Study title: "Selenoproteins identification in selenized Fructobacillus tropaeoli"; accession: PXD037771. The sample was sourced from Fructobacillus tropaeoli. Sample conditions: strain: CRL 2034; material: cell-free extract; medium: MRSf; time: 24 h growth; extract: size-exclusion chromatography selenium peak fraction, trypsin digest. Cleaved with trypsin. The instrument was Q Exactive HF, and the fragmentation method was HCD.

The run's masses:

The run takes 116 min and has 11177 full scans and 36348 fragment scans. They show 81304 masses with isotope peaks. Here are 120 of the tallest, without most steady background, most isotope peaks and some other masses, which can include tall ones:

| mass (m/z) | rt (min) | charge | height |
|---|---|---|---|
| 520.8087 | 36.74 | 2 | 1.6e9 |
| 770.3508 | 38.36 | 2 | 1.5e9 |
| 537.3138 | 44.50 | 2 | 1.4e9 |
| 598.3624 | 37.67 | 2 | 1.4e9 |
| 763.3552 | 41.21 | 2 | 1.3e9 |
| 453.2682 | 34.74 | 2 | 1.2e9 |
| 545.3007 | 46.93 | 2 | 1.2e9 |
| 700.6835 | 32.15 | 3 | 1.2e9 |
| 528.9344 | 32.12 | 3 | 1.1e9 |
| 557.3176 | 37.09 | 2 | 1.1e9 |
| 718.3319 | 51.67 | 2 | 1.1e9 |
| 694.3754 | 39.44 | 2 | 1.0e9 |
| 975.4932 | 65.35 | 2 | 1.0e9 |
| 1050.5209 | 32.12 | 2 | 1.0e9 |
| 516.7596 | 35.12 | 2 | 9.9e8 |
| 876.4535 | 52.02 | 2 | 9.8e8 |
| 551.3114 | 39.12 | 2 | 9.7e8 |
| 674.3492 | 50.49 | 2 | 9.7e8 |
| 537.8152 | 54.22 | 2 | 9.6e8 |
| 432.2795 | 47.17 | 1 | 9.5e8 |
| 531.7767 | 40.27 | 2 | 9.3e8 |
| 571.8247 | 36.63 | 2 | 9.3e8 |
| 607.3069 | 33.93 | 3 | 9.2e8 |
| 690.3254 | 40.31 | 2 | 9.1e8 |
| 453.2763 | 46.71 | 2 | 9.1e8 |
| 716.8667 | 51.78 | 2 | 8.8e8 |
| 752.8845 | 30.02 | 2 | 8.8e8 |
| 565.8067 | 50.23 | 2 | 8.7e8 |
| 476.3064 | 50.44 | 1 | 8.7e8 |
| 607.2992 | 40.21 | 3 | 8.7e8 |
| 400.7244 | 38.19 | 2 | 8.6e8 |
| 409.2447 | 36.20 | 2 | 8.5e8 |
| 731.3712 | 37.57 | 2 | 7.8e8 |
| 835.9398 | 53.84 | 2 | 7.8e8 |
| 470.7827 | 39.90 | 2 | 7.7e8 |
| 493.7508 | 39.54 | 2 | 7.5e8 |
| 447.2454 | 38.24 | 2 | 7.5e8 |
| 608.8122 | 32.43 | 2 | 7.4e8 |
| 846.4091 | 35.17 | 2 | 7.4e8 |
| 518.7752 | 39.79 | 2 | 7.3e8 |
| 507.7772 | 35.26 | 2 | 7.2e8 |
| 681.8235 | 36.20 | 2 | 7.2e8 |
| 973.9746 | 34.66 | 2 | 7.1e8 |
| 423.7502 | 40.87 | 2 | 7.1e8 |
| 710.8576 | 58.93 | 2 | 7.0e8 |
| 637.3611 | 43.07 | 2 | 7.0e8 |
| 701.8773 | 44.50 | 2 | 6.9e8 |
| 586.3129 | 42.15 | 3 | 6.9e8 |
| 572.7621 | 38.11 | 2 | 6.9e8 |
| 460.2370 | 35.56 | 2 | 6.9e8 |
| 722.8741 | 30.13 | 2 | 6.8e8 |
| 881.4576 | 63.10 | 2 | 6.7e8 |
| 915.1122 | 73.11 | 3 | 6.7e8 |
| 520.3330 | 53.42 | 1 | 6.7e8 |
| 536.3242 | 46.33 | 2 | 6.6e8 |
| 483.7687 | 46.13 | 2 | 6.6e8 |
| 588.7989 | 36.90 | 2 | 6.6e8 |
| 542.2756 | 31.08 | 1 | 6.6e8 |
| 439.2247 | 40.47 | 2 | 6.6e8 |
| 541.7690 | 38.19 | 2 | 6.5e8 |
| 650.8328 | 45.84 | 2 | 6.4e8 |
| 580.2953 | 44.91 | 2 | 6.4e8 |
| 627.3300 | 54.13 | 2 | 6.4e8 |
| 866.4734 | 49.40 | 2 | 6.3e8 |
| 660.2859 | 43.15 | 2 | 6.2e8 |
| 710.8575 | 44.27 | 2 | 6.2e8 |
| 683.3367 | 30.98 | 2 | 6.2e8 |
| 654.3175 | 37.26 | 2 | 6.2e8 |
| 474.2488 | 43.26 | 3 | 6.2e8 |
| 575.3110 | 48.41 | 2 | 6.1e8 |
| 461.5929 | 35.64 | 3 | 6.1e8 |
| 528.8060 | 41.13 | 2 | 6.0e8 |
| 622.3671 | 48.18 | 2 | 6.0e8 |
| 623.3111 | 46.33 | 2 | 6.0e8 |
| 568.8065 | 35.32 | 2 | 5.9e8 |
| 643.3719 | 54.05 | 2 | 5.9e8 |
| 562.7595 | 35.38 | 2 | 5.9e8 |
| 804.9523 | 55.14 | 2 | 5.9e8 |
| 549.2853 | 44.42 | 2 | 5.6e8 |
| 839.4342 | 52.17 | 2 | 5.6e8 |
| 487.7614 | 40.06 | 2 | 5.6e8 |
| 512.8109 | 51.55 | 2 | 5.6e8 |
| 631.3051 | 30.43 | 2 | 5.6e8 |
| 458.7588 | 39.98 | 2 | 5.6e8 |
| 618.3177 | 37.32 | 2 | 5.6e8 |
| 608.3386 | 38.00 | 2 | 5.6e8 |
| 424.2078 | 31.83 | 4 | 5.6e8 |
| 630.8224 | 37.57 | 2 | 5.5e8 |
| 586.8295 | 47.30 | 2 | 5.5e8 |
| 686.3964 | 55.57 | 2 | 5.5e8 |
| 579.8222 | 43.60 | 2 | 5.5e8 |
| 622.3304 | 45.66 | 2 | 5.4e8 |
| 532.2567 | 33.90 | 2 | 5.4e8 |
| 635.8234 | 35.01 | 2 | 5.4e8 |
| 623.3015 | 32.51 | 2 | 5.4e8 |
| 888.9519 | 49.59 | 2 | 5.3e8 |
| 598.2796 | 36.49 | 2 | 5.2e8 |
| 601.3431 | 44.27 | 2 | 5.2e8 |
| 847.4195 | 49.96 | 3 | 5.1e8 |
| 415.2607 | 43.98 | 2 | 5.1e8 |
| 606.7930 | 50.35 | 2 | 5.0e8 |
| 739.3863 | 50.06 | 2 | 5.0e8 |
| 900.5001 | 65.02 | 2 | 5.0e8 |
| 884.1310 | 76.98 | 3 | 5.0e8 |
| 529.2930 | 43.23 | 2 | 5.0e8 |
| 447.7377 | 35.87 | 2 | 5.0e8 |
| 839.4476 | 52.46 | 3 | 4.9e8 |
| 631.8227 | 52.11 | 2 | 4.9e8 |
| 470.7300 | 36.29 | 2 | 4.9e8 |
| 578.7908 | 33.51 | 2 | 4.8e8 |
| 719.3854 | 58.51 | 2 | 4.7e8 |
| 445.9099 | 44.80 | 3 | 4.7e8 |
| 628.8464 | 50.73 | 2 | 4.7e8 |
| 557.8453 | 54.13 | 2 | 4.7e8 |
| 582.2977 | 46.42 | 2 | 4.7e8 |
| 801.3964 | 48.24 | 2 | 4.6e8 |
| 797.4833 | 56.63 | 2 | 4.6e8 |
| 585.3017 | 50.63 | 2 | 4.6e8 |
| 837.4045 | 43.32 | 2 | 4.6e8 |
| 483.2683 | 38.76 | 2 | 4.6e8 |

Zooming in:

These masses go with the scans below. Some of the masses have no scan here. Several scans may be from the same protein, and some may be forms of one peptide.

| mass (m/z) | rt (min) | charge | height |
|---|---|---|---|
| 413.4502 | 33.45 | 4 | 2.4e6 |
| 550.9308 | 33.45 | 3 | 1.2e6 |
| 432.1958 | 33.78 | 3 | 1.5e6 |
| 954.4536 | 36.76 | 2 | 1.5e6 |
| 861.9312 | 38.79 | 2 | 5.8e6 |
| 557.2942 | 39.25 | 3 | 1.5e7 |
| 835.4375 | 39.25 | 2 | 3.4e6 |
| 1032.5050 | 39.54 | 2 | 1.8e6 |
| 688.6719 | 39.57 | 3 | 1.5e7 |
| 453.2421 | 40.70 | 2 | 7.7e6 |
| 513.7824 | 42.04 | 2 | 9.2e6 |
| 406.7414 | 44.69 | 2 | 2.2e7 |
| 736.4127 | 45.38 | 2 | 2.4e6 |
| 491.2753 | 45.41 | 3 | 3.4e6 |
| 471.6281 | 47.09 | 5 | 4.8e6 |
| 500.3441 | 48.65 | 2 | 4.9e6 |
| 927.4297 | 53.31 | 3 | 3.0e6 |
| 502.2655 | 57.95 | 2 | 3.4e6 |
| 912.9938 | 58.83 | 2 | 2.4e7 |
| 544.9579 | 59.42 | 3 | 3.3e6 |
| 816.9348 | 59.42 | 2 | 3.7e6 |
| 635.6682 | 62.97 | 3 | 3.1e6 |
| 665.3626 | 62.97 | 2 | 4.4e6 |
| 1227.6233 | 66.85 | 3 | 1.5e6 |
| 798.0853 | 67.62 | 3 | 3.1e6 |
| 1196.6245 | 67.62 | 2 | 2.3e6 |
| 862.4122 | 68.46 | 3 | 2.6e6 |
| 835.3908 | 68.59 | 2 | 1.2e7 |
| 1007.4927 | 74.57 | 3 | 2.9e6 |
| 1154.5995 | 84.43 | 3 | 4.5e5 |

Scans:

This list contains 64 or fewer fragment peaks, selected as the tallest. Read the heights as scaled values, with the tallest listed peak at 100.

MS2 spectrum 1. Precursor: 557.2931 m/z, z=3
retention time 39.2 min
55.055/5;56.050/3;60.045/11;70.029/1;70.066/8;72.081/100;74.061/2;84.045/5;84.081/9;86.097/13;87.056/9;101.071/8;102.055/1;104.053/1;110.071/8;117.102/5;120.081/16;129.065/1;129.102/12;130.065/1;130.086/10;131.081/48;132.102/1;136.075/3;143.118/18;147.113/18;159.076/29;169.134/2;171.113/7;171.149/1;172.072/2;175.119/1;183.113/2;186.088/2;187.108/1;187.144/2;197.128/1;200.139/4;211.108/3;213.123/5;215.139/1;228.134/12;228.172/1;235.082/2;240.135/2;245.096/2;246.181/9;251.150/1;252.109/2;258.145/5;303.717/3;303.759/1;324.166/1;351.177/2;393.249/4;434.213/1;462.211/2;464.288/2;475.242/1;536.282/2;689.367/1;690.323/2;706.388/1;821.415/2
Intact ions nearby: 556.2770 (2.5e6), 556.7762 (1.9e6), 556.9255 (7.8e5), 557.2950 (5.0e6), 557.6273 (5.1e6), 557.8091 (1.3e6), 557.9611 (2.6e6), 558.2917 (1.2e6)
Peak assignments: 60.045 (a1); 72.081 (immonium V); 74.061 (y1 2+); 84.045 (immonium Q-NH3); 84.081 (immonium K-NH3); 86.097 (immonium L/I); 87.056 (immonium N); 101.071 (immonium Q); 110.071 (immonium H); 120.081 (immonium F); 129.102 (y1-H2O); 130.086 (y1-NH3); 131.081 (a2); 143.118 (internal-AV-CO); 147.113 (y1); 159.076 (b2); 171.113 (internal-AV); 186.088 (internal-NA); 197.128 (y3 2+); 200.139 (internal-VQ-CO); 228.134 (internal-VQ); 228.172 (y2-H2O); 240.135 (b3-H2O); 246.181 (y2); 251.150 (internal-HL); 252.109 (internal-NH); 258.145 (b3); 351.177 (internal-VNH); 393.249 (y3); 464.288 (y4); 536.282 (y9 2+); 689.367 (y6-NH3); 706.388 (y6); 821.415 (y7)
Peptide call: SAVQVNHLDQNAFVK
Chance of being right: 99%
Alternative assignments: none found
From: NADH-dependent butanol dehydrogenase (FTRO_0010800, A0A3F3H041)

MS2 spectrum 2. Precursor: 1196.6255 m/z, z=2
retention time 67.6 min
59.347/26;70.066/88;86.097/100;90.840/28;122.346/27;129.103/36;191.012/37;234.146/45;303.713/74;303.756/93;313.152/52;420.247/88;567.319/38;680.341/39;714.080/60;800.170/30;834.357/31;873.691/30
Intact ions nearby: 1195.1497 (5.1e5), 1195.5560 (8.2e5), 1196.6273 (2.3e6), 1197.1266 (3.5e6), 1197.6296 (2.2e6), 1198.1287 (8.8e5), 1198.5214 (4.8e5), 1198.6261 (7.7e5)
Peak assignments: 70.066 (immonium P); 86.097 (immonium L/I); 129.103 (y1-H2O); 234.146 (y2); 313.152 (internal-PNT); 420.247 (y4); 567.319 (y5); 680.341 (b8-H2O)
Peptide call: LGTGGPNTPAVSFLDPSLTFSVSK
Chance of being right: 60%
Alternative assignments: none found
From: a variant or close relative of NADH-dependent butanol dehydrogenase (FTRO_0010800, A0A3F3H041), if the peptide is right

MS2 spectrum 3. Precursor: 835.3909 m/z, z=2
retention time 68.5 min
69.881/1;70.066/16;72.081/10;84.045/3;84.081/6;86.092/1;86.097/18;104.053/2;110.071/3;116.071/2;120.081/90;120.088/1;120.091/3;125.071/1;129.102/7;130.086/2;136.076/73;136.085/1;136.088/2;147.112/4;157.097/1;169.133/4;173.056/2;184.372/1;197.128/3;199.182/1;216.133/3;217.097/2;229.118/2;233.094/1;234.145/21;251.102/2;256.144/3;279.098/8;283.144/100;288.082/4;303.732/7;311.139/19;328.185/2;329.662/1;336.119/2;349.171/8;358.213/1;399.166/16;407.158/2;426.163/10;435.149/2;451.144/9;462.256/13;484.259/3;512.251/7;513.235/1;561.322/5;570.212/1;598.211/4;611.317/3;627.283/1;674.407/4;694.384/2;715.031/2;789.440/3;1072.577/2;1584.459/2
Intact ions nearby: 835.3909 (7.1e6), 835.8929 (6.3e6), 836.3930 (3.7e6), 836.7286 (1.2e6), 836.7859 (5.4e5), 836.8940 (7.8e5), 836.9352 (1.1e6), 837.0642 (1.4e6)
Peak assignments: 70.066 (immonium P); 72.081 (immonium V); 84.081 (immonium K-NH3); 86.097 (immonium L/I); 120.081 (immonium F); 129.102 (y1-H2O); 130.086 (y1-NH3); 136.076 (immonium Y); 147.112 (y1); 173.056 (internal-DG); 216.133 (y2-H2O); 229.118 (internal-DL); 234.145 (y2); 251.102 (internal-YD-CO); 279.098 (internal-YD); 283.144 (a2); 288.082 (internal-DGD); 311.139 (b2); 328.185 (internal-DLV); 336.119 (internal-YDG); 349.171 (y3); 399.166 (internal-DPW); 426.163 (b3); 451.144 (internal-YDGD); 462.256 (y4); 512.251 (internal-PWDL); 561.322 (y5); 598.211 (b5); 611.317 (internal-PWDLV); 674.407 (y6); 789.440 (y7); 1072.577 (y9)
Peptide call: FYDGDPWDLVLDSK
Chance of being right: 99%
Alternative assignments: none found
From: NADH-dependent butanol dehydrogenase (FTRO_0010800, A0A3F3H041)

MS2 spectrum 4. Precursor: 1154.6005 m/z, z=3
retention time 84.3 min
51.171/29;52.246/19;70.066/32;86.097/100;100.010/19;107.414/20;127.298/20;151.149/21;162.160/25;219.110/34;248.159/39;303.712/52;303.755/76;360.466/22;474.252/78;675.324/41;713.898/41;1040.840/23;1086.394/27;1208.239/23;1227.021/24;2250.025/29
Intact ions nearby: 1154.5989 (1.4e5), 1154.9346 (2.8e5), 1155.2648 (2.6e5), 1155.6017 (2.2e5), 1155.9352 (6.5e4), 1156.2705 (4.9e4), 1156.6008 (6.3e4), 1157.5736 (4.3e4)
Peak assignments: 70.066 (immonium P); 86.097 (immonium L/I); 219.110 (b2); 248.159 (y2); 474.252 (y4); 675.324 (y6)
Peptide call: FAIDQLPVVDILTLAATGTEM[Oxidation]NTGSVISNPETK
Chance of being right: 60%
Alternative assignments: none found
From: NADH-dependent butanol dehydrogenase (FTRO_0010800, A0A3F3H041), if the peptide is right

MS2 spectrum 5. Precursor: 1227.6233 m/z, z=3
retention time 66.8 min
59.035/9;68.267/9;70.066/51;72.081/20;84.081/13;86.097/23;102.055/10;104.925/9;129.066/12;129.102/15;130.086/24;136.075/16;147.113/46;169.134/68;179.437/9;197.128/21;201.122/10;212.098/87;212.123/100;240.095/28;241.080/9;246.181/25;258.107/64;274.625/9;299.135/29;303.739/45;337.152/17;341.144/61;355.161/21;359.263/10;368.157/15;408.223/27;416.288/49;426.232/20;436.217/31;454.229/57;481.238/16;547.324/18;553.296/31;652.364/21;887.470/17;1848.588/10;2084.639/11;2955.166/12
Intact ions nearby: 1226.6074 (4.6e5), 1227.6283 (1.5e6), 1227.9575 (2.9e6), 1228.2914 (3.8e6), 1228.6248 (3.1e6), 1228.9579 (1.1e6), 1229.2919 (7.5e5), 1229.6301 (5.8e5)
Peak assignments: 70.066 (immonium P); 72.081 (immonium V); 84.081 (immonium K-NH3); 86.097 (immonium L/I); 102.055 (a1); 129.066 (internal-GA); 129.102 (y1-H2O); 130.086 (y1-NH3); 136.075 (immonium Y); 147.113 (y1); 169.134 (internal-PV-CO); 197.128 (internal-PV); 201.122 (internal-SL); 240.095 (b2-H2O); 241.080 (b2-NH3); 246.181 (y2); 258.107 (b2); 299.135 (internal-PNS); 337.152 (b3-H2O); 341.144 (internal-PNE); 355.161 (b3); 359.263 (y3); 416.288 (y4); 426.232 (a4); 436.217 (b4-H2O); 454.229 (b4); 547.324 (y5); 553.296 (internal-PGADIV); 887.470 (y8)
Peptide call: EQPVPGADIVVGVPNSSLSAASGYAEGAGLPNEMGLVK
Chance of being right: 60%
Alternative assignments: none found
From: Amidophosphoribosyltransferase (purF, A0ABN9YYV0), if the peptide is right

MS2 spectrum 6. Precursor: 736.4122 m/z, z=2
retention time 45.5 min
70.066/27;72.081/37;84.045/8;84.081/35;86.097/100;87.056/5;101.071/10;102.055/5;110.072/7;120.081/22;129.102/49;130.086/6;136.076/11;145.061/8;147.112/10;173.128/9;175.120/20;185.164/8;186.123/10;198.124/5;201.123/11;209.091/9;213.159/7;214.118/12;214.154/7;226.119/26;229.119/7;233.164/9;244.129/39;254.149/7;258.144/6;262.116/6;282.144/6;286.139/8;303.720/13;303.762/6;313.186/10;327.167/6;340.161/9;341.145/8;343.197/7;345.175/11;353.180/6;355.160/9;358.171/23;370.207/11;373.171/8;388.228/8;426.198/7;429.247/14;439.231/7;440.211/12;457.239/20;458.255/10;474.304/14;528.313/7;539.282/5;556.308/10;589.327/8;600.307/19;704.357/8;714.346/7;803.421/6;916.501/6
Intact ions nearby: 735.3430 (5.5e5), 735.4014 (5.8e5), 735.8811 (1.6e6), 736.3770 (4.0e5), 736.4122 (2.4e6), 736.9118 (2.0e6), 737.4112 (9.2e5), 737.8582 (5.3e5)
Peak assignments: 72.081 (immonium V); 84.081 (immonium K-NH3); 86.097 (immonium L/I); 87.056 (immonium N); 173.128 (internal-SL-CO); 175.120 (y1); 185.164 (internal-VL-CO); 186.123 (internal-NV-CO); 201.123 (internal-SL); 213.159 (internal-VL); 214.118 (internal-NV); 226.119 (b2-H2O); 244.129 (b2); 313.186 (internal-NVV); 340.161 (b3-H2O); 341.145 (b3-NH3); 358.171 (b3); 429.247 (a4); 439.231 (b4-H2O); 440.211 (b4-NH3); 457.239 (b4); 474.304 (y4); 528.313 (a5); 539.282 (b5-NH3); 556.308 (b5); 589.327 (y5); 704.357 (y6); 803.421 (y7); 916.501 (y8)
Peptide call: DKNVVLVDDSLVR
Chance of being right: 99%
Alternative assignments: none found
From: Amidophosphoribosyltransferase (purF, A0ABN9YYV0)

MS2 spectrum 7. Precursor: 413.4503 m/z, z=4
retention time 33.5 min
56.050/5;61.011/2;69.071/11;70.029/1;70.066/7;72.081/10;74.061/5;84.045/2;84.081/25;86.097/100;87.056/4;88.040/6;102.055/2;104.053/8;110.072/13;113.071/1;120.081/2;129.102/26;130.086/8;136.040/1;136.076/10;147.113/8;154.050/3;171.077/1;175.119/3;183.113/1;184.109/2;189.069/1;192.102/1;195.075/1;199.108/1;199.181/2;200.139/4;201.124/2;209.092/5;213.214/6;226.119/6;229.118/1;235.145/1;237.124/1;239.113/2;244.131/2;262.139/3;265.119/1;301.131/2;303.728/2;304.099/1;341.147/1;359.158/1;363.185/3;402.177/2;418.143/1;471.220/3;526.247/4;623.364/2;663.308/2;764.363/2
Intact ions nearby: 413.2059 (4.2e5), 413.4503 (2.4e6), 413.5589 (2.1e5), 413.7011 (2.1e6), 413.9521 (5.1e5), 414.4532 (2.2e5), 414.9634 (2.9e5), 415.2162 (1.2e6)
Peak assignments: 74.061 (y1 2+); 84.081 (immonium K-NH3); 86.097 (immonium L/I); 87.056 (immonium N); 88.040 (immonium D); 104.053 (immonium M); 110.072 (immonium H); 129.102 (y1-H2O); 130.086 (y1-NH3); 136.076 (immonium Y); 147.113 (y1); 189.069 (internal-GM); 201.124 (a2); 229.118 (b2); 237.124 (internal-YT-CO); 239.113 (internal-TH); 244.131 (y2-H2O); 262.139 (y2); 265.119 (internal-YT); 301.131 (internal-HY); 359.158 (internal-DKD); 363.185 (y3); 402.177 (internal-THY); 526.247 (y4); 663.308 (y5); 764.363 (y6)
Peptide call: IDKDGMNITHYTDK
Chance of being right: 99%
Alternative assignments: none found
From: Amidophosphoribosyltransferase (purF, A0ABN9YYV0)

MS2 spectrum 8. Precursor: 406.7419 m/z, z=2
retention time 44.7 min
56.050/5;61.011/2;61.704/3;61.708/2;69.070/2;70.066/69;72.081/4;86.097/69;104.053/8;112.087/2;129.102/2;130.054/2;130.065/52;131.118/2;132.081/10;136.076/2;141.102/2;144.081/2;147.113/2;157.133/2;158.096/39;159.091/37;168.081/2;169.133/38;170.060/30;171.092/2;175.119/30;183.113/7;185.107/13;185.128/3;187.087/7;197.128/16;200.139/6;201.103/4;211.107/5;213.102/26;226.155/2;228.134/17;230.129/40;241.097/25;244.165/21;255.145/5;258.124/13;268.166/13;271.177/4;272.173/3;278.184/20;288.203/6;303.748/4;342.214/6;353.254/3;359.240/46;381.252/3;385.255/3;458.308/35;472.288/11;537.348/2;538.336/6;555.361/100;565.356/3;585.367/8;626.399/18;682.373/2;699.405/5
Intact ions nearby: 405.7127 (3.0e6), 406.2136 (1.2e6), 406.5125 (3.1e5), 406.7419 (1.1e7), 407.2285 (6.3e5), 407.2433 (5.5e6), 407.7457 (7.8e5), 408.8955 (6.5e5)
Peak assignments: 70.066 (immonium P); 72.081 (immonium V); 86.097 (immonium L/I); 112.087 (immonium R-NH3); 157.133 (internal-AL-CO); 159.091 (immonium W); 169.133 (internal-PV-CO); 175.119 (y1); 185.128 (internal-AL); 197.128 (internal-PV); 230.129 (a2); 258.124 (b2); 268.166 (internal-APV); 271.177 (y2-NH3); 278.184 (y5 2+); 288.203 (y2); 342.214 (y3-NH3); 359.240 (y3); 381.252 (internal-PVAL); 458.308 (y4); 538.336 (y5-NH3); 555.361 (y5); 626.399 (y6)
Peptide call: WAPVALR
Chance of being right: 99%
Alternative assignments: none found
From: NADH-dependent butanol dehydrogenase (FTRO_0010800, A0A3F3H041)

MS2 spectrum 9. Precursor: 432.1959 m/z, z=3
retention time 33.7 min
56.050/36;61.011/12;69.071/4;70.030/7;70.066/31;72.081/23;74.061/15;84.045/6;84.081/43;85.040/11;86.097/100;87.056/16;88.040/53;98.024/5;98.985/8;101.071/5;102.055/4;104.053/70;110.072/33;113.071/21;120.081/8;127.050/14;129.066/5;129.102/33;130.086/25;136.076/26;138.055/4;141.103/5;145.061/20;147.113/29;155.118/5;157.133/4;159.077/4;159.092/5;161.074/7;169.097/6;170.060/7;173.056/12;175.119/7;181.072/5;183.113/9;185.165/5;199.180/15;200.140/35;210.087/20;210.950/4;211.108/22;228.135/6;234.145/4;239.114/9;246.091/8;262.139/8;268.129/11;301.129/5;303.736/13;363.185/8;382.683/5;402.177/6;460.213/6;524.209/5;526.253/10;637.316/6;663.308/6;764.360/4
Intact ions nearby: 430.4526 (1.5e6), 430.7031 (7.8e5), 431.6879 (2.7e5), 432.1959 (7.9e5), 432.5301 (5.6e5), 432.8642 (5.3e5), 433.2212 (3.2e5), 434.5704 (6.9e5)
Compared with scan 7, this peptide measures about 356.21 Da lighter. The peaks in common include scan 7's y1, y1 2+, y2, y3, y4, y5 and y6.
Peak assignments: 74.061 (y1 2+); 84.081 (immonium K-NH3); 86.097 (immonium L/I); 87.056 (immonium N); 88.040 (a1); 104.053 (immonium M); 110.072 (immonium H); 129.102 (y1-H2O); 130.086 (y1-NH3); 136.076 (immonium Y); 145.061 (a2); 147.113 (y1); 173.056 (b2); 200.140 (internal-NI-CO); 228.135 (internal-NI); 239.114 (internal-TH); 246.091 (internal-MN); 262.139 (y2); 301.129 (internal-HY); 363.185 (y3); 382.683 (y6 2+); 402.177 (internal-THY); 526.253 (y4); 663.308 (y5); 764.360 (y6)
Peptide call: DGMNITHYTDK
Chance of being right: 99%
Alternative assignments: none found
From: Amidophosphoribosyltransferase (purF, A0ABN9YYV0)

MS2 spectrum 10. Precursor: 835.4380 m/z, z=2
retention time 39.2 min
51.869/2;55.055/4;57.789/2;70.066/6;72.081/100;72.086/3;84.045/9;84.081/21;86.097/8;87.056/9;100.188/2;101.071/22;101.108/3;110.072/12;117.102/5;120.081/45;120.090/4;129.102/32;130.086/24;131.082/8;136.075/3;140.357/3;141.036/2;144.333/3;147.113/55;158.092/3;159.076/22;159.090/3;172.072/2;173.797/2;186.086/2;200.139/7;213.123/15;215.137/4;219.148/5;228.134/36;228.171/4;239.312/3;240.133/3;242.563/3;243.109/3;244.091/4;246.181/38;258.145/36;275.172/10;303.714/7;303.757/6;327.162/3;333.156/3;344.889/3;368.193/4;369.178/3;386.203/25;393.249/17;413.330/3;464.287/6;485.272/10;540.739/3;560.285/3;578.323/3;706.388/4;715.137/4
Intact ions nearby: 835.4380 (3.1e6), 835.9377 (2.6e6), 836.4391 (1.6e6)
The same neutral mass as scan 1, in a different charge state and at about the same time. Shared peaks include scan 1's b2, b3, y1, y2, y3, y4 and y6.
Peak assignments: 72.081 (immonium V); 84.045 (immonium Q-NH3); 84.081 (immonium K-NH3); 86.097 (immonium L/I); 87.056 (immonium N); 101.071 (immonium Q); 101.108 (immonium K); 110.072 (immonium H); 120.081 (immonium F); 129.102 (y1-H2O); 130.086 (y1-NH3); 131.082 (a2); 147.113 (y1); 158.092 (internal-NA-CO); 159.076 (b2); 186.086 (internal-NA); 200.139 (internal-VQ-CO); 228.134 (internal-VQ); 228.171 (y2-H2O); 240.133 (b3-H2O); 243.109 (internal-QN); 244.091 (internal-DQ); 246.181 (y2); 258.145 (b3); 333.156 (internal-NAF); 368.193 (b4-H2O); 369.178 (b4-NH3); 386.203 (b4); 393.249 (y3); 464.287 (y4); 485.272 (b5); 706.388 (y6)
Peptide call: SAVQVNHLDQNAFVK
Chance of being right: 99%
Alternative assignments: none found
From: NADH-dependent butanol dehydrogenase (FTRO_0010800, A0A3F3H041)

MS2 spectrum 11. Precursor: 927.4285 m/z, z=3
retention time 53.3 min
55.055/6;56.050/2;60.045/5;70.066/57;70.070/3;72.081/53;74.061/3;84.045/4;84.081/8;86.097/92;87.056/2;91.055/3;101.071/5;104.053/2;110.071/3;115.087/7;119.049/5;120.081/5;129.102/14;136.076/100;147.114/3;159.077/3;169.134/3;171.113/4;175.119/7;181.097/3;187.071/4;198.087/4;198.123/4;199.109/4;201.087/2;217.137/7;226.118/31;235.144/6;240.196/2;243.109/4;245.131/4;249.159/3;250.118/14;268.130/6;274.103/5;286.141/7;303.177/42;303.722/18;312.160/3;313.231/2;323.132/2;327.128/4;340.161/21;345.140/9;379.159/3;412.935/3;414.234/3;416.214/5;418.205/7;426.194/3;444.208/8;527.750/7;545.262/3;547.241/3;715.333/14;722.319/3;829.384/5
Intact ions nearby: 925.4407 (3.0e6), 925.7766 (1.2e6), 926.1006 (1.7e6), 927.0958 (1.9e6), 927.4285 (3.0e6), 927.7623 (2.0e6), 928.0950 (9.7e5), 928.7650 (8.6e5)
Peak assignments: 60.045 (immonium S); 70.066 (immonium P); 72.081 (immonium V); 74.061 (immonium T); 84.045 (immonium E-H2O); 86.097 (immonium L/I); 87.056 (immonium N); 101.071 (immonium Q); 120.081 (immonium F); 136.076 (immonium Y); 159.077 (b2); 171.113 (internal-PT-CO); 175.119 (y1); 181.097 (internal-PT-H2O); 187.071 (internal-GE); 198.087 (b3-H2O); 198.123 (internal-PQ-CO); 199.109 (internal-PT); 201.087 (internal-AE); 226.118 (internal-PQ); 243.109 (internal-QN); 268.130 (internal-GEV-H2O); 274.103 (internal-SGE); 286.141 (internal-GEV); 303.177 (y2); 327.128 (b4-H2O); 340.161 (internal-PQN); 345.140 (b4); 416.214 (a5); 418.205 (y3); 426.194 (b5-H2O); 444.208 (b5); 527.750 (y9 2+); 545.262 (b6); 715.333 (y6); 829.384 (y7)
Peptide call: ASGEVTFDEEPTSLYVPQNPAEDQR selected as M+1
Chance of being right: 90%
Alternative assignments: none found
From: Amidophosphoribosyltransferase (purF, A0ABN9YYV0)

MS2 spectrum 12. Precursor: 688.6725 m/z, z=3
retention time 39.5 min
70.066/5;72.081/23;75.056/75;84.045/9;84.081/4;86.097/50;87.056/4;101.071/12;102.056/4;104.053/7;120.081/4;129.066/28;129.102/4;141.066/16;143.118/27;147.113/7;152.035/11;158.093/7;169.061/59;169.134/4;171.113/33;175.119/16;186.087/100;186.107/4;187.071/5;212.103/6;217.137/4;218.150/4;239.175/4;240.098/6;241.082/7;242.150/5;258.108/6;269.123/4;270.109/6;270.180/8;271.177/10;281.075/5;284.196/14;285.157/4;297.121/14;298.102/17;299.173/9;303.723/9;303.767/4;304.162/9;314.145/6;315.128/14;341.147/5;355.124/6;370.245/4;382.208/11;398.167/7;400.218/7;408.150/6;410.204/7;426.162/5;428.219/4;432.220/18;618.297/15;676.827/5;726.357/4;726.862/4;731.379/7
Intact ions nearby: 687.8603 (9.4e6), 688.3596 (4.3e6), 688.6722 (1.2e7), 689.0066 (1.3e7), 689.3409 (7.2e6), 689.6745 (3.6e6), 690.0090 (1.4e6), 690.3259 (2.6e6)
Peak assignments: 72.081 (immonium V); 84.045 (immonium E-H2O); 86.097 (immonium L/I); 87.056 (immonium N); 101.071 (immonium Q); 102.056 (immonium E); 129.066 (internal-GA); 143.118 (internal-GI-CO); 158.093 (a2); 169.061 (b2-NH3); 171.113 (internal-GI); 175.119 (y1); 186.087 (b2); 187.071 (internal-EG); 240.098 (internal-QE-H2O); 242.150 (internal-AGI); 258.108 (internal-QE); 270.180 (internal-GIV); 284.196 (internal-IVA); 285.157 (internal-VAN); 297.121 (b3-H2O); 298.102 (b3-NH3); 299.173 (internal-GAGI); 304.162 (y2); 315.128 (b3); 355.124 (b4-NH3); 426.162 (b5-NH3); 432.220 (y3); 618.297 (y4); 676.827 (y11 2+); 726.357 (y12 2+); 726.862 (y12 2+ isotope); 731.379 (y5)
Peptide call: GQEGAGIVANNQGHLWQER
Chance of being right: 99%
Alternative assignments: none found
From: Amidophosphoribosyltransferase (purF, A0ABN9YYV0)

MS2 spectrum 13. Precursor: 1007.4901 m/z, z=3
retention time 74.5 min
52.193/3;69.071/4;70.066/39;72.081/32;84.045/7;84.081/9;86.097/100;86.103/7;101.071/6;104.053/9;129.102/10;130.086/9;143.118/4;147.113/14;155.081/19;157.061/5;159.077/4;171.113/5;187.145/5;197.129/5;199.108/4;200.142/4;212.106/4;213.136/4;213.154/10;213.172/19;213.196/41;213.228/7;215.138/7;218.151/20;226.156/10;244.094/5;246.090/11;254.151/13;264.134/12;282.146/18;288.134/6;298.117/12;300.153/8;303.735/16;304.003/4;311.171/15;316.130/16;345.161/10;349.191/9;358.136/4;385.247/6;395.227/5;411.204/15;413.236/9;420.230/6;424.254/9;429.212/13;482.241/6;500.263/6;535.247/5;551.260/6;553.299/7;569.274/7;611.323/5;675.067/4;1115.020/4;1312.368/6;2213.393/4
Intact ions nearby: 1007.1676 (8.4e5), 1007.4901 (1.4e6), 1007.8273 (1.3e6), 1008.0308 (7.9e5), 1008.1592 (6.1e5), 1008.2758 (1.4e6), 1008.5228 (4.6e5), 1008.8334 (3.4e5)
Peak assignments: 70.066 (immonium P); 72.081 (immonium V); 84.045 (immonium E-H2O); 84.081 (immonium K-NH3); 86.097 (immonium L/I); 101.071 (immonium Q); 104.053 (immonium M); 129.102 (y1-H2O); 130.086 (y1-NH3); 143.118 (internal-GI-CO); 147.113 (y1); 155.081 (internal-PG); 159.077 (internal-AS); 171.113 (internal-GI); 187.145 (internal-TL-CO); 197.129 (internal-VP); 199.108 (internal-PT); 200.142 (y2-H2O); 215.138 (internal-TL); 218.151 (y2); 244.094 (internal-DQ); 254.151 (internal-PGV); 288.134 (a2); 298.117 (b2-H2O); 311.171 (internal-PGVG); 316.130 (b2); 349.191 (y3); 385.247 (internal-LASL); 411.204 (b3-H2O); 420.230 (y4); 424.254 (internal-PGVGI); 429.212 (b3); 482.241 (b4-H2O); 553.299 (internal-PGVGIE); 569.274 (b5-H2O)
Peptide call: EWLASLDVPTTLPGVGIETDQDFDAMAK selected as M+1
Chance of being right: 80%
Alternative assignments: EWLASLDVPTTLPGVGIETDQ[Deamidated]DFDAMAK, 10%
From: NADH-dependent butanol dehydrogenase (FTRO_0010800, A0A3F3H041)

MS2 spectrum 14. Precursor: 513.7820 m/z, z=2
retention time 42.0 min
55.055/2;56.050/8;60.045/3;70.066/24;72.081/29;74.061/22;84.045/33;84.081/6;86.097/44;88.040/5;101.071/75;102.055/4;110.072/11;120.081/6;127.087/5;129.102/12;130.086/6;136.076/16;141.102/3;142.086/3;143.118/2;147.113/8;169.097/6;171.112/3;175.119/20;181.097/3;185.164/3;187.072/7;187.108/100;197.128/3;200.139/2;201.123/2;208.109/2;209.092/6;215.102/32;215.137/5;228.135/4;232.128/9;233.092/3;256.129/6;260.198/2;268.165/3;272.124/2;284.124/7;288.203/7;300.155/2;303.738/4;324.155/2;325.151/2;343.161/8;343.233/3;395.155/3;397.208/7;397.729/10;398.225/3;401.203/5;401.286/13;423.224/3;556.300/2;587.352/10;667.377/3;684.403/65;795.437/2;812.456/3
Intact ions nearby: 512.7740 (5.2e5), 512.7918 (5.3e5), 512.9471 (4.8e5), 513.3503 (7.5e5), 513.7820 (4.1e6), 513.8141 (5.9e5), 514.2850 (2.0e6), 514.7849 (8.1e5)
Peak assignments: 70.066 (immonium P); 72.081 (immonium V); 84.045 (immonium E-H2O); 86.097 (immonium L/I); 88.040 (a1); 101.071 (immonium Q); 102.055 (immonium E); 175.119 (y1); 187.072 (internal-GE); 187.108 (a2); 200.139 (internal-VQ-CO); 215.102 (b2); 228.135 (internal-VQ); 284.124 (internal-PGE); 288.203 (y2); 300.155 (internal-GEL); 325.151 (b3-H2O); 343.161 (b3); 397.208 (internal-PGEL); 397.729 (y7-H2O 2+); 398.225 (y7-NH3 2+); 401.286 (y3); 587.352 (y5); 667.377 (y6-NH3); 684.403 (y6); 795.437 (y7-NH3); 812.456 (y7)
Peptide call: DVQPGELIR
Chance of being right: 99%
Alternative assignments: none found
From: Amidophosphoribosyltransferase (purF, A0ABN9YYV0)

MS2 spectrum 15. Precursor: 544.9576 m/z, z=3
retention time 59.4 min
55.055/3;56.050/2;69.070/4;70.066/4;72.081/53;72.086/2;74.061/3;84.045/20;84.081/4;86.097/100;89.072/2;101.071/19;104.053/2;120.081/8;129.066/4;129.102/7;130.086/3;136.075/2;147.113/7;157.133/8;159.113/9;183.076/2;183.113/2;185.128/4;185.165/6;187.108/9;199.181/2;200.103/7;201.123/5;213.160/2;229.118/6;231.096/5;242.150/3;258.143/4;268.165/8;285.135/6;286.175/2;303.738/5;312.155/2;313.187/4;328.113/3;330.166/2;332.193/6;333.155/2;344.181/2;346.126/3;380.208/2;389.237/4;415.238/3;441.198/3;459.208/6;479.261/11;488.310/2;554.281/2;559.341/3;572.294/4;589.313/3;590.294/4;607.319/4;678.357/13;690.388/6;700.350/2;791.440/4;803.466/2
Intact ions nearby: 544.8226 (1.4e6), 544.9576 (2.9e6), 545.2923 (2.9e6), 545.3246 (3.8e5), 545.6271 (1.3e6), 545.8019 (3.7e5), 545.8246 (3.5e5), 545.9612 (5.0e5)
Peak assignments: 74.061 (y1 2+); 84.045 (immonium E-H2O); 84.081 (immonium K-NH3); 86.097 (immonium L/I); 101.071 (immonium Q); 120.081 (immonium F); 129.102 (y1-H2O); 130.086 (y1-NH3); 147.113 (y1); 157.133 (internal-AI-CO); 185.128 (internal-AI); 200.103 (internal-QA); 201.123 (a2); 229.118 (b2); 231.096 (internal-TE); 242.150 (internal-LQ); 258.143 (y2-NH3); 312.155 (b3-H2O); 313.187 (internal-LQA); 328.113 (internal-DTE-H2O); 330.166 (b3); 332.193 (y3); 333.155 (internal-QFG); 344.181 (internal-TEL); 346.126 (internal-DTE); 441.198 (b4-H2O); 459.208 (b4); 479.261 (y4); 554.281 (b5-H2O); 572.294 (b5); 590.294 (y5-NH3); 607.319 (y5); 678.357 (y6); 700.350 (b6); 791.440 (y7)
Peptide call: LDTELQAAIAQFGQK
Chance of being right: 99%
Alternative assignments: none found
From: NADH-dependent butanol dehydrogenase (FTRO_0010800, A0A3F3H041)

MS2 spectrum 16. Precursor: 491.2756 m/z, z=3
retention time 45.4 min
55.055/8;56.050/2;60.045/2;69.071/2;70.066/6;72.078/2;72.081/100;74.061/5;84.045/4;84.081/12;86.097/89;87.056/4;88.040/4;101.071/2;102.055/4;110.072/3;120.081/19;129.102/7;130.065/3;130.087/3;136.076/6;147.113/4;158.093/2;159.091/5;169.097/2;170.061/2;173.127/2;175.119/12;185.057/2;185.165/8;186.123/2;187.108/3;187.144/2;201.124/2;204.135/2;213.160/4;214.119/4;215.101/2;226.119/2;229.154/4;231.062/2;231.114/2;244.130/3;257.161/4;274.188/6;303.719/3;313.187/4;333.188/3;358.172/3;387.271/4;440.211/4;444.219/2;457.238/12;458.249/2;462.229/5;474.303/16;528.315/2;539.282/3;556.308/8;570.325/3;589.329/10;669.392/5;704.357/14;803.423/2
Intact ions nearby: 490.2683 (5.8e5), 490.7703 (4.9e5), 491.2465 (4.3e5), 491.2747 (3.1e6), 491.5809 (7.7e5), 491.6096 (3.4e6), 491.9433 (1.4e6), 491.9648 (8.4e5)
The same neutral mass as scan 6, in a different charge state and at about the same time. The peaks in common include that scan's b3, b4, b5, y1, y4, y5, y6 and y7.
Peak assignments: 60.045 (immonium S); 72.081 (immonium V); 84.081 (immonium K-NH3); 86.097 (immonium L/I); 87.056 (immonium N); 88.040 (a1); 158.093 (y1-NH3); 173.127 (internal-SL-CO); 175.119 (y1); 185.165 (internal-VL-CO); 186.123 (internal-NV-CO); 187.108 (internal-VD-CO); 201.124 (internal-SL); 213.160 (internal-VL); 214.119 (internal-NV); 215.101 (internal-VD); 226.119 (b2-H2O); 231.062 (internal-DD); 244.130 (b2); 257.161 (y2-NH3); 274.188 (y2); 313.187 (internal-NVV); 358.172 (b3); 387.271 (y3); 440.211 (b4-NH3); 457.238 (b4); 474.303 (y4); 528.315 (a5); 539.282 (b5-NH3); 556.308 (b5); 589.329 (y5); 669.392 (b6); 704.357 (y6); 803.423 (y7)
Peptide call: DKNVVLVDDSLVR
Chance of being right: 99%
Alternative assignments: none found
From: Amidophosphoribosyltransferase (purF, A0ABN9YYV0)

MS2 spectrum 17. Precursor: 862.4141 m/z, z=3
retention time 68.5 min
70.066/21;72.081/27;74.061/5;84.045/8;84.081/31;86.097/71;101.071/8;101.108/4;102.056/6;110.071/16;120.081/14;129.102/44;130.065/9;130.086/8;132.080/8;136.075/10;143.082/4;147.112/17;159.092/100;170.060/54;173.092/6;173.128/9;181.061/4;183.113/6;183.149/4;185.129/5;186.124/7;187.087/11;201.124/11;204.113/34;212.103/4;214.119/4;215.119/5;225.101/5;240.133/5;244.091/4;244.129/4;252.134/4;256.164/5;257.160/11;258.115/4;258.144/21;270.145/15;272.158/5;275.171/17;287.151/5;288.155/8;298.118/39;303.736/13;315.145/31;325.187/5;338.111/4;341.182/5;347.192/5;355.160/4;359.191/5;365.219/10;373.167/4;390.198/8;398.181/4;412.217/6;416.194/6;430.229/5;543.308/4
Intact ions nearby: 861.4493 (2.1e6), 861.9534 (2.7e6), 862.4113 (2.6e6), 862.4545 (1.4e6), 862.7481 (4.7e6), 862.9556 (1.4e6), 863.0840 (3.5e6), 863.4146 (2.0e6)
Peak assignments: 74.061 (y1 2+); 84.045 (immonium E-H2O); 84.081 (immonium K-NH3); 86.097 (immonium L/I); 101.071 (immonium Q); 101.108 (immonium K); 102.056 (immonium E); 110.071 (immonium H); 120.081 (immonium F); 129.102 (y1-H2O); 130.086 (y1-NH3); 136.075 (immonium Y); 143.082 (internal-AA); 147.112 (y1); 159.092 (immonium W); 173.092 (internal-TA); 173.128 (internal-SI-CO); 183.113 (internal-SI-H2O); 187.087 (y3-NH3 2+); 201.124 (internal-SI); 244.091 (internal-DQ); 244.129 (internal-TAA); 257.160 (y2-H2O); 258.144 (y2-NH3); 275.171 (y2); 287.151 (a2); 298.118 (b2-NH3); 315.145 (b2); 373.167 (y3-NH3); 390.198 (y3); 398.181 (b3-H2O); 416.194 (b3)
Peptide call: WQTAAGSIDIFSHLTEQYFDQK
Chance of being right: 60%
Alternative assignments: none found
From: NADH-dependent butanol dehydrogenase (FTRO_0010800, A0A3F3H041), if the peptide is right

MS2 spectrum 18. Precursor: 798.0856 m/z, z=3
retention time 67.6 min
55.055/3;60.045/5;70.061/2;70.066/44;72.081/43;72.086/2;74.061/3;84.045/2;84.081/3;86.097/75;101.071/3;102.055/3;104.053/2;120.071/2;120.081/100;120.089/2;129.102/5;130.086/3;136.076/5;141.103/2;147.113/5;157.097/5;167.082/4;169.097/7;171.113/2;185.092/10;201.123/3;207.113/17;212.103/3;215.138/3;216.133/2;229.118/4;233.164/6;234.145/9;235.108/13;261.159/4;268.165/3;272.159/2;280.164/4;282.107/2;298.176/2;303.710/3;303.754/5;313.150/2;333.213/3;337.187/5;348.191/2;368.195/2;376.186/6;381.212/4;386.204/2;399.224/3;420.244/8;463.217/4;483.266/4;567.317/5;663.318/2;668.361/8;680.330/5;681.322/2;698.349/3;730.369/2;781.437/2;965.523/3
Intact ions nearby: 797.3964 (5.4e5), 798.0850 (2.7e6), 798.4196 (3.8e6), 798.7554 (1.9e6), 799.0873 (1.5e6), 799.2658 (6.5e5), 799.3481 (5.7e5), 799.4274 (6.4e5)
Peak assignments: 60.045 (immonium S); 70.066 (immonium P); 72.081 (immonium V); 74.061 (y1 2+); 84.081 (immonium K-NH3); 86.097 (immonium L/I); 120.081 (immonium F); 129.102 (y1-H2O); 130.086 (y1-NH3); 141.103 (internal-PA-CO); 147.113 (y1); 157.097 (internal-PS-CO); 167.082 (internal-PS-H2O); 169.097 (internal-PA); 171.113 (b2); 185.092 (internal-PS); 201.123 (internal-SL); 207.113 (internal-SF-CO); 212.103 (internal-PN); 215.138 (internal-LT); 216.133 (y2-H2O); 229.118 (internal-LD); 233.164 (internal-FL-CO); 234.145 (y2); 235.108 (internal-SF); 261.159 (internal-FL); 268.165 (internal-PAV); 272.159 (b3); 280.164 (internal-PSL-H2O); 298.176 (internal-PSL); 313.150 (internal-PNT); 333.213 (y3); 348.191 (internal-SFL); 368.195 (b5-H2O); 376.186 (internal-FLD); 386.204 (b5); 399.224 (internal-PSLT); 420.244 (y4); 463.217 (internal-SFLD); 483.266 (y9 2+); 567.317 (y5); 668.361 (y6); 680.330 (b8-H2O); 681.322 (b8-NH3); 698.349 (b8); 781.437 (y7); 965.523 (b11)
Peptide call: LGTGGPNTPAVSFLDPSLTFSVSK
Chance of being right: 99%
Alternative assignments: none found
From: a variant or close relative of NADH-dependent butanol dehydrogenase (FTRO_0010800, A0A3F3H041)

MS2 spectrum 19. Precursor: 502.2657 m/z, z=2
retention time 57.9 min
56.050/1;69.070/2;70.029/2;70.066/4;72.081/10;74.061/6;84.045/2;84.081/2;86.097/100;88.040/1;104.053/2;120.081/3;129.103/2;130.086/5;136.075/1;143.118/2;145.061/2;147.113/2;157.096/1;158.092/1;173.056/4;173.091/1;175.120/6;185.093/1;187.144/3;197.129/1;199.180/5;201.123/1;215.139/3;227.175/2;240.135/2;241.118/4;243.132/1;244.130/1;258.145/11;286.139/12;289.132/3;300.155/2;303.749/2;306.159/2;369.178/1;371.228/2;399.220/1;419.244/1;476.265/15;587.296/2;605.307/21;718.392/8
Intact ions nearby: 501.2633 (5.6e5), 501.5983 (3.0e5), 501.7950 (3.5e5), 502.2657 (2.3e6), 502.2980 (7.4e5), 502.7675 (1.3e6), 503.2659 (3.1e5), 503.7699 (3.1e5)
Peak assignments: 84.045 (immonium E-H2O); 86.097 (immonium L/I); 88.040 (a1); 104.053 (immonium M); 145.061 (a2); 158.092 (y1-NH3); 173.056 (b2); 175.120 (y1); 199.180 (internal-LI-CO); 215.139 (internal-IE-CO); 227.175 (internal-LI); 243.132 (internal-IE); 258.145 (a3); 286.139 (b3); 289.132 (y2-NH3); 300.155 (internal-IEG); 306.159 (y2); 371.228 (a4); 399.220 (b4); 419.244 (y3); 476.265 (y4); 587.296 (y5-H2O); 605.307 (y5); 718.392 (y6)
Peptide call: N[Deamidated]GLIEGIMR
Chance of being right: 98%
Alternative assignments: none found
From: NADH-dependent butanol dehydrogenase (FTRO_0010800, A0A3F3H041)

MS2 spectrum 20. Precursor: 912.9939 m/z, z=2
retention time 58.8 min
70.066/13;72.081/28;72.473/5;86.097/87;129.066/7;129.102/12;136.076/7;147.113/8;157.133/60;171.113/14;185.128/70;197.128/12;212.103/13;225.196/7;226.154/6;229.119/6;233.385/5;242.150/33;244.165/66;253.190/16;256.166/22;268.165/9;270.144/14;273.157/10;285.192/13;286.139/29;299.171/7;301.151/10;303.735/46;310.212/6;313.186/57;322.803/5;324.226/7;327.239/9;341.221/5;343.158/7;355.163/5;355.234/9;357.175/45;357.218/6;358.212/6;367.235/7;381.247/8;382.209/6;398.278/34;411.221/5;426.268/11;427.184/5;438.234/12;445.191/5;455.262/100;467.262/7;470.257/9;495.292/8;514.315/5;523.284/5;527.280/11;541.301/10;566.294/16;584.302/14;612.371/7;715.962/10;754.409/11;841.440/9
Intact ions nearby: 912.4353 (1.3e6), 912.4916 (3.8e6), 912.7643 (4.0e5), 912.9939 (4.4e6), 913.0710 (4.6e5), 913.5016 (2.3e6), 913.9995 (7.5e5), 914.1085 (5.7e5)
Peak assignments: 70.066 (immonium P); 72.081 (immonium V); 86.097 (immonium L/I); 129.066 (internal-AG); 129.102 (y1-H2O); 147.113 (y1); 157.133 (a2); 171.113 (internal-GL); 185.128 (b2); 212.103 (internal-PN); 226.154 (y2-H2O); 229.119 (internal-LD); 242.150 (internal-LAG); 244.165 (y2); 256.166 (b3); 285.192 (a4); 286.139 (internal-GLD); 313.186 (b4); 355.234 (internal-LAGL); 357.175 (internal-AGLD); 358.212 (y3); 398.278 (a5); 426.268 (b5); 438.234 (y4-NH3); 445.191 (internal-DVTE); 455.262 (y4); 523.284 (b6-H2O); 541.301 (b6); 566.294 (y5-H2O); 584.302 (y5); 754.409 (y7); 841.440 (y8)
Peptide call: ALAGLDVTELSGIEPNPK selected as M+1
Chance of being right: 99%
Alternative assignments: none found
From: NADH-dependent butanol dehydrogenase (FTRO_0010800, A0A3F3H041)

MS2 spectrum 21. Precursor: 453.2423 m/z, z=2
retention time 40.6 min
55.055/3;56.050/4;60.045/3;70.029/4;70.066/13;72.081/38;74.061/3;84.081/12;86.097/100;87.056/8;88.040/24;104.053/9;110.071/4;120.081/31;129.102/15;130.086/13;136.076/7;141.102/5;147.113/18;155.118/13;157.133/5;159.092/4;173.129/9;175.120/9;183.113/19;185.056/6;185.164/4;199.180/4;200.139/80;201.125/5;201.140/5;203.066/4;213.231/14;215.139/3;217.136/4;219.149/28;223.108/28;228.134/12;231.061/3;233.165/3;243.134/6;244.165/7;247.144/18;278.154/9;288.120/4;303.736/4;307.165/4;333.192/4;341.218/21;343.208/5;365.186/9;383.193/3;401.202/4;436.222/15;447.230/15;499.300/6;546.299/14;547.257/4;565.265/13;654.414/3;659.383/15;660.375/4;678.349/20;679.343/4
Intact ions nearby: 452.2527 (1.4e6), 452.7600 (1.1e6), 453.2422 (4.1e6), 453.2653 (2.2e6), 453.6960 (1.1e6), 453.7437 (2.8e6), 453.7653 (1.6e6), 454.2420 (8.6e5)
Peak assignments: 60.045 (immonium S); 84.081 (immonium K-NH3); 86.097 (immonium L/I); 87.056 (a1); 104.053 (immonium M); 129.102 (y1-H2O); 130.086 (y1-NH3); 147.113 (y1); 200.139 (a2); 215.139 (internal-LE-CO); 228.134 (b2); 243.134 (internal-LE); 278.154 (y2); 288.120 (internal-EAS); 341.218 (b3); 365.186 (y3); 401.202 (internal-LEAS); 436.222 (y4); 547.257 (y5-H2O); 565.265 (y5); 678.349 (y6)
Peptide call: NLLEASMK
Chance of being right: 99%
Alternative assignments: none found
From: NADH-dependent butanol dehydrogenase (FTRO_0010800, A0A3F3H041)

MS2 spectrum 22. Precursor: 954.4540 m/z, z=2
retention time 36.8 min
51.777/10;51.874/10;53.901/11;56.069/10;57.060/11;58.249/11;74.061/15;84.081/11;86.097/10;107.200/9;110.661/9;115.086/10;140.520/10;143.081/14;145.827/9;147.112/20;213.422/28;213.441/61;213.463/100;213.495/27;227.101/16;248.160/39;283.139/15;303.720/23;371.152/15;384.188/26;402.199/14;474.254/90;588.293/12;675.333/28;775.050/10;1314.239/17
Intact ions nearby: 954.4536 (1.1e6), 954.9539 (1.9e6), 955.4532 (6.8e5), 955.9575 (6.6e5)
Peak assignments: 74.061 (immonium T); 84.081 (immonium K-NH3); 86.097 (immonium L/I); 115.086 (a2); 143.081 (b2); 147.112 (y1); 248.160 (y2); 283.139 (b4-H2O); 384.188 (b5-H2O); 402.199 (b5); 474.254 (y4); 588.293 (y5); 675.333 (y6)
Peptide call: AATGTEMNTGSVISNPETK
Chance of being right: 90%
Alternative assignments: none found
From: NADH-dependent butanol dehydrogenase (FTRO_0010800, A0A3F3H041)

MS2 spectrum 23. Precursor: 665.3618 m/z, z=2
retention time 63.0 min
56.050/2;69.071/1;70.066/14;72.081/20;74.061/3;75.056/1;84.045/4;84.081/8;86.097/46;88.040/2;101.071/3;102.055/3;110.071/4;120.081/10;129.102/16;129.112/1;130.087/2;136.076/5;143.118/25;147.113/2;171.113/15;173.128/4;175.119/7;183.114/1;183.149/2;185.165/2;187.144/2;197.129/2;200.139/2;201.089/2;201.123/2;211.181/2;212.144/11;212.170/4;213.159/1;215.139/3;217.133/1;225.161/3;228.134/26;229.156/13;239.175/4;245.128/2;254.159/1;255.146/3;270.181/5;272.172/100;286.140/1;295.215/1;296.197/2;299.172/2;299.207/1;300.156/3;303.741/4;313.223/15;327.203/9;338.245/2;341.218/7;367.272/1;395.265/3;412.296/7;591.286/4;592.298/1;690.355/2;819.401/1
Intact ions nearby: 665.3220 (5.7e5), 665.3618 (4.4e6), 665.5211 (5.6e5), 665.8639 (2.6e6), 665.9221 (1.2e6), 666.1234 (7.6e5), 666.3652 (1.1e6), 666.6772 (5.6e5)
Peak assignments: 70.066 (immonium P); 72.081 (immonium V); 84.045 (immonium E-H2O); 86.097 (immonium L/I); 88.040 (immonium D); 102.055 (immonium E); 120.081 (immonium F); 129.112 (immonium R); 143.118 (a2); 171.113 (b2); 175.119 (y1); 185.165 (internal-LV-CO); 200.139 (a3); 201.089 (internal-AE); 213.159 (internal-LV); 228.134 (b3); 254.159 (y2-H2O); 255.146 (y2-NH3); 270.181 (internal-GLV); 272.172 (y2); 300.156 (internal-VAE); 313.223 (a4); 341.218 (b4); 591.286 (y5); 690.355 (y6); 819.401 (y7)
Peptide call: GIGLVAEVFGDPR
Chance of being right: 99%
Alternative assignments: none found
From: Amidophosphoribosyltransferase (purF, A0ABN9YYV0)

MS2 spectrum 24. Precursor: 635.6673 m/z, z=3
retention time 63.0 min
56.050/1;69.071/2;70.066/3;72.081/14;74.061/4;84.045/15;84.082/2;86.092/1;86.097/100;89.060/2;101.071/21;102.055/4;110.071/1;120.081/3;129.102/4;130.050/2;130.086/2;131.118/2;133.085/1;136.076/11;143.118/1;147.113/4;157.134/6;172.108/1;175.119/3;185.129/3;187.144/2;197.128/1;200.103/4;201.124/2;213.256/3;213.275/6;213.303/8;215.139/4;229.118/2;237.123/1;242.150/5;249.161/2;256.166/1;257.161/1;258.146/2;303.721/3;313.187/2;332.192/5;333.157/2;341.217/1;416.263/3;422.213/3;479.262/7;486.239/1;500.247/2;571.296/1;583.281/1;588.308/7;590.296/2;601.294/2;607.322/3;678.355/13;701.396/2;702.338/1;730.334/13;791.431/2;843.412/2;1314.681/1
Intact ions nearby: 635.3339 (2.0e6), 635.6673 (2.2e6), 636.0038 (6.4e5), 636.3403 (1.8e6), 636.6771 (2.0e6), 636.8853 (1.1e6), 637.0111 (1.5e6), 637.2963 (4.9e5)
Peak assignments: 74.061 (y1 2+); 84.045 (immonium E-H2O); 84.082 (immonium K-NH3); 86.097 (immonium L/I); 101.071 (immonium Q); 102.055 (immonium E); 120.081 (immonium F); 129.102 (y1-H2O); 130.086 (y1-NH3); 147.113 (y1); 157.134 (internal-AI-CO); 172.108 (internal-QA-CO); 185.129 (internal-AI); 200.103 (internal-QA); 201.124 (internal-LD-CO); 229.118 (internal-LD); 242.150 (internal-LQ); 256.166 (internal-AAI); 257.161 (y2-H2O); 258.146 (y2-NH3); 313.187 (internal-LQA); 332.192 (y3); 333.157 (internal-QFG); 422.213 (b7 2+); 479.262 (y4); 486.239 (b8 2+); 500.247 (b4); 583.281 (b5-H2O); 590.296 (y5-NH3); 601.294 (b5); 607.322 (y5); 678.355 (y6); 702.338 (a6); 730.334 (b6); 791.431 (y7); 843.412 (b7)
Peptide call: DRLDTELQAAIAQFGQK selected as M+1
Chance of being right: 99%
Alternative assignments: none found
From: NADH-dependent butanol dehydrogenase (FTRO_0010800, A0A3F3H041)

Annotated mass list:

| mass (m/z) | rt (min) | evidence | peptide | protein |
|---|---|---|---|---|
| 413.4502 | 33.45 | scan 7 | IDKDGMNITHYTDK | purF |
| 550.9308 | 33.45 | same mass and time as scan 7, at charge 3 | IDKDGMNITHYTDK | purF |
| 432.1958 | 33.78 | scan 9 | DGMNITHYTDK | purF |
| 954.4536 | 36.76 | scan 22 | AATGTEMNTGSVISNPETK | NADH-dependent butanol dehydrogenase (A0A3F3H041) |
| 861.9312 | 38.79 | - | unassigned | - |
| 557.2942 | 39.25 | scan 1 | SAVQVNHLDQNAFVK | NADH-dependent butanol dehydrogenase (A0A3F3H041) |
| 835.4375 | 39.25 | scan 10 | SAVQVNHLDQNAFVK | NADH-dependent butanol dehydrogenase (A0A3F3H041) |
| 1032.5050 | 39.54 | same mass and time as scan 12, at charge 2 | GQEGAGIVANNQGHLWQER | purF |
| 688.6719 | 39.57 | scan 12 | GQEGAGIVANNQGHLWQER | purF |
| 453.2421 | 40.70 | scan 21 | NLLEASMK | NADH-dependent butanol dehydrogenase (A0A3F3H041) |
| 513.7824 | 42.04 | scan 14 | DVQPGELIR | purF |
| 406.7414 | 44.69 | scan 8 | WAPVALR | NADH-dependent butanol dehydrogenase (A0A3F3H041) |
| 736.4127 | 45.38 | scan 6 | DKNVVLVDDSLVR | purF |
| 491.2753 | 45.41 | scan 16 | DKNVVLVDDSLVR | purF |
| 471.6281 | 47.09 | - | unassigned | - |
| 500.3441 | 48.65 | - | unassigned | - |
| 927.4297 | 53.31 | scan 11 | ASGEVTFDEEPTSLYVPQNPAEDQR selected as M+1 | purF |
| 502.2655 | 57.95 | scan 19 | N[Deamidated]GLIEGIMR | NADH-dependent butanol dehydrogenase (A0A3F3H041) |
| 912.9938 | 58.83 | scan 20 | ALAGLDVTELSGIEPNPK selected as M+1 | NADH-dependent butanol dehydrogenase (A0A3F3H041) |
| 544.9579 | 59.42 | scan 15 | LDTELQAAIAQFGQK | NADH-dependent butanol dehydrogenase (A0A3F3H041) |
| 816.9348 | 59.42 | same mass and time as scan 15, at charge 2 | LDTELQAAIAQFGQK | NADH-dependent butanol dehydrogenase (A0A3F3H041) |
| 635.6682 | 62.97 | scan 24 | DRLDTELQAAIAQFGQK selected as M+1 | NADH-dependent butanol dehydrogenase (A0A3F3H041) |
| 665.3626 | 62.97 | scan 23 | GIGLVAEVFGDPR | purF |
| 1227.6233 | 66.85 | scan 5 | EQPVPGADIVVGVPNSSLSAASGYAEGAGLPNEMGLVK (uncertain) | purF, if the peptide is right |
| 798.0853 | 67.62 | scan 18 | LGTGGPNTPAVSFLDPSLTFSVSK | a variant or close relative of NADH-dependent butanol dehydrogenase (A0A3F3H041) |
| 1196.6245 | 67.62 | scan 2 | LGTGGPNTPAVSFLDPSLTFSVSK (uncertain) | a variant or close relative of NADH-dependent butanol dehydrogenase (A0A3F3H041), if the peptide is right |
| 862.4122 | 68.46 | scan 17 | WQTAAGSIDIFSHLTEQYFDQK (uncertain) | NADH-dependent butanol dehydrogenase (A0A3F3H041), if the peptide is right |
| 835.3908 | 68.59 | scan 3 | FYDGDPWDLVLDSK | NADH-dependent butanol dehydrogenase (A0A3F3H041) |
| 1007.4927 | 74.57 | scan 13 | EWLASLDVPTTLPGVGIETDQDFDAMAK selected as M+1 (uncertain) | NADH-dependent butanol dehydrogenase (A0A3F3H041) |
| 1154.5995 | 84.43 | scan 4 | FAIDQLPVVDILTLAATGTEM[Oxidation]NTGSVISNPETK (uncertain) | NADH-dependent butanol dehydrogenase (A0A3F3H041), if the peptide is right |

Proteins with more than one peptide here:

- Scans 1, 3, 8, 10, 13, 15, 18, 19, 20, 21, 22 and 24: 11 peptides of NADH-dependent butanol dehydrogenase (FTRO_0010800, A0A3F3H041) or of its close relatives. Scans 2, 4 and 17 may belong here too.
- Scans 6, 7, 9, 11, 12, 14, 16 and 23: 7 peptides of Amidophosphoribosyltransferase (purF, A0ABN9YYV0). These scans cover residues 47-78, 230-252, 361-373 and 484-508 of its 513 residues. Scan 5 may belong here too.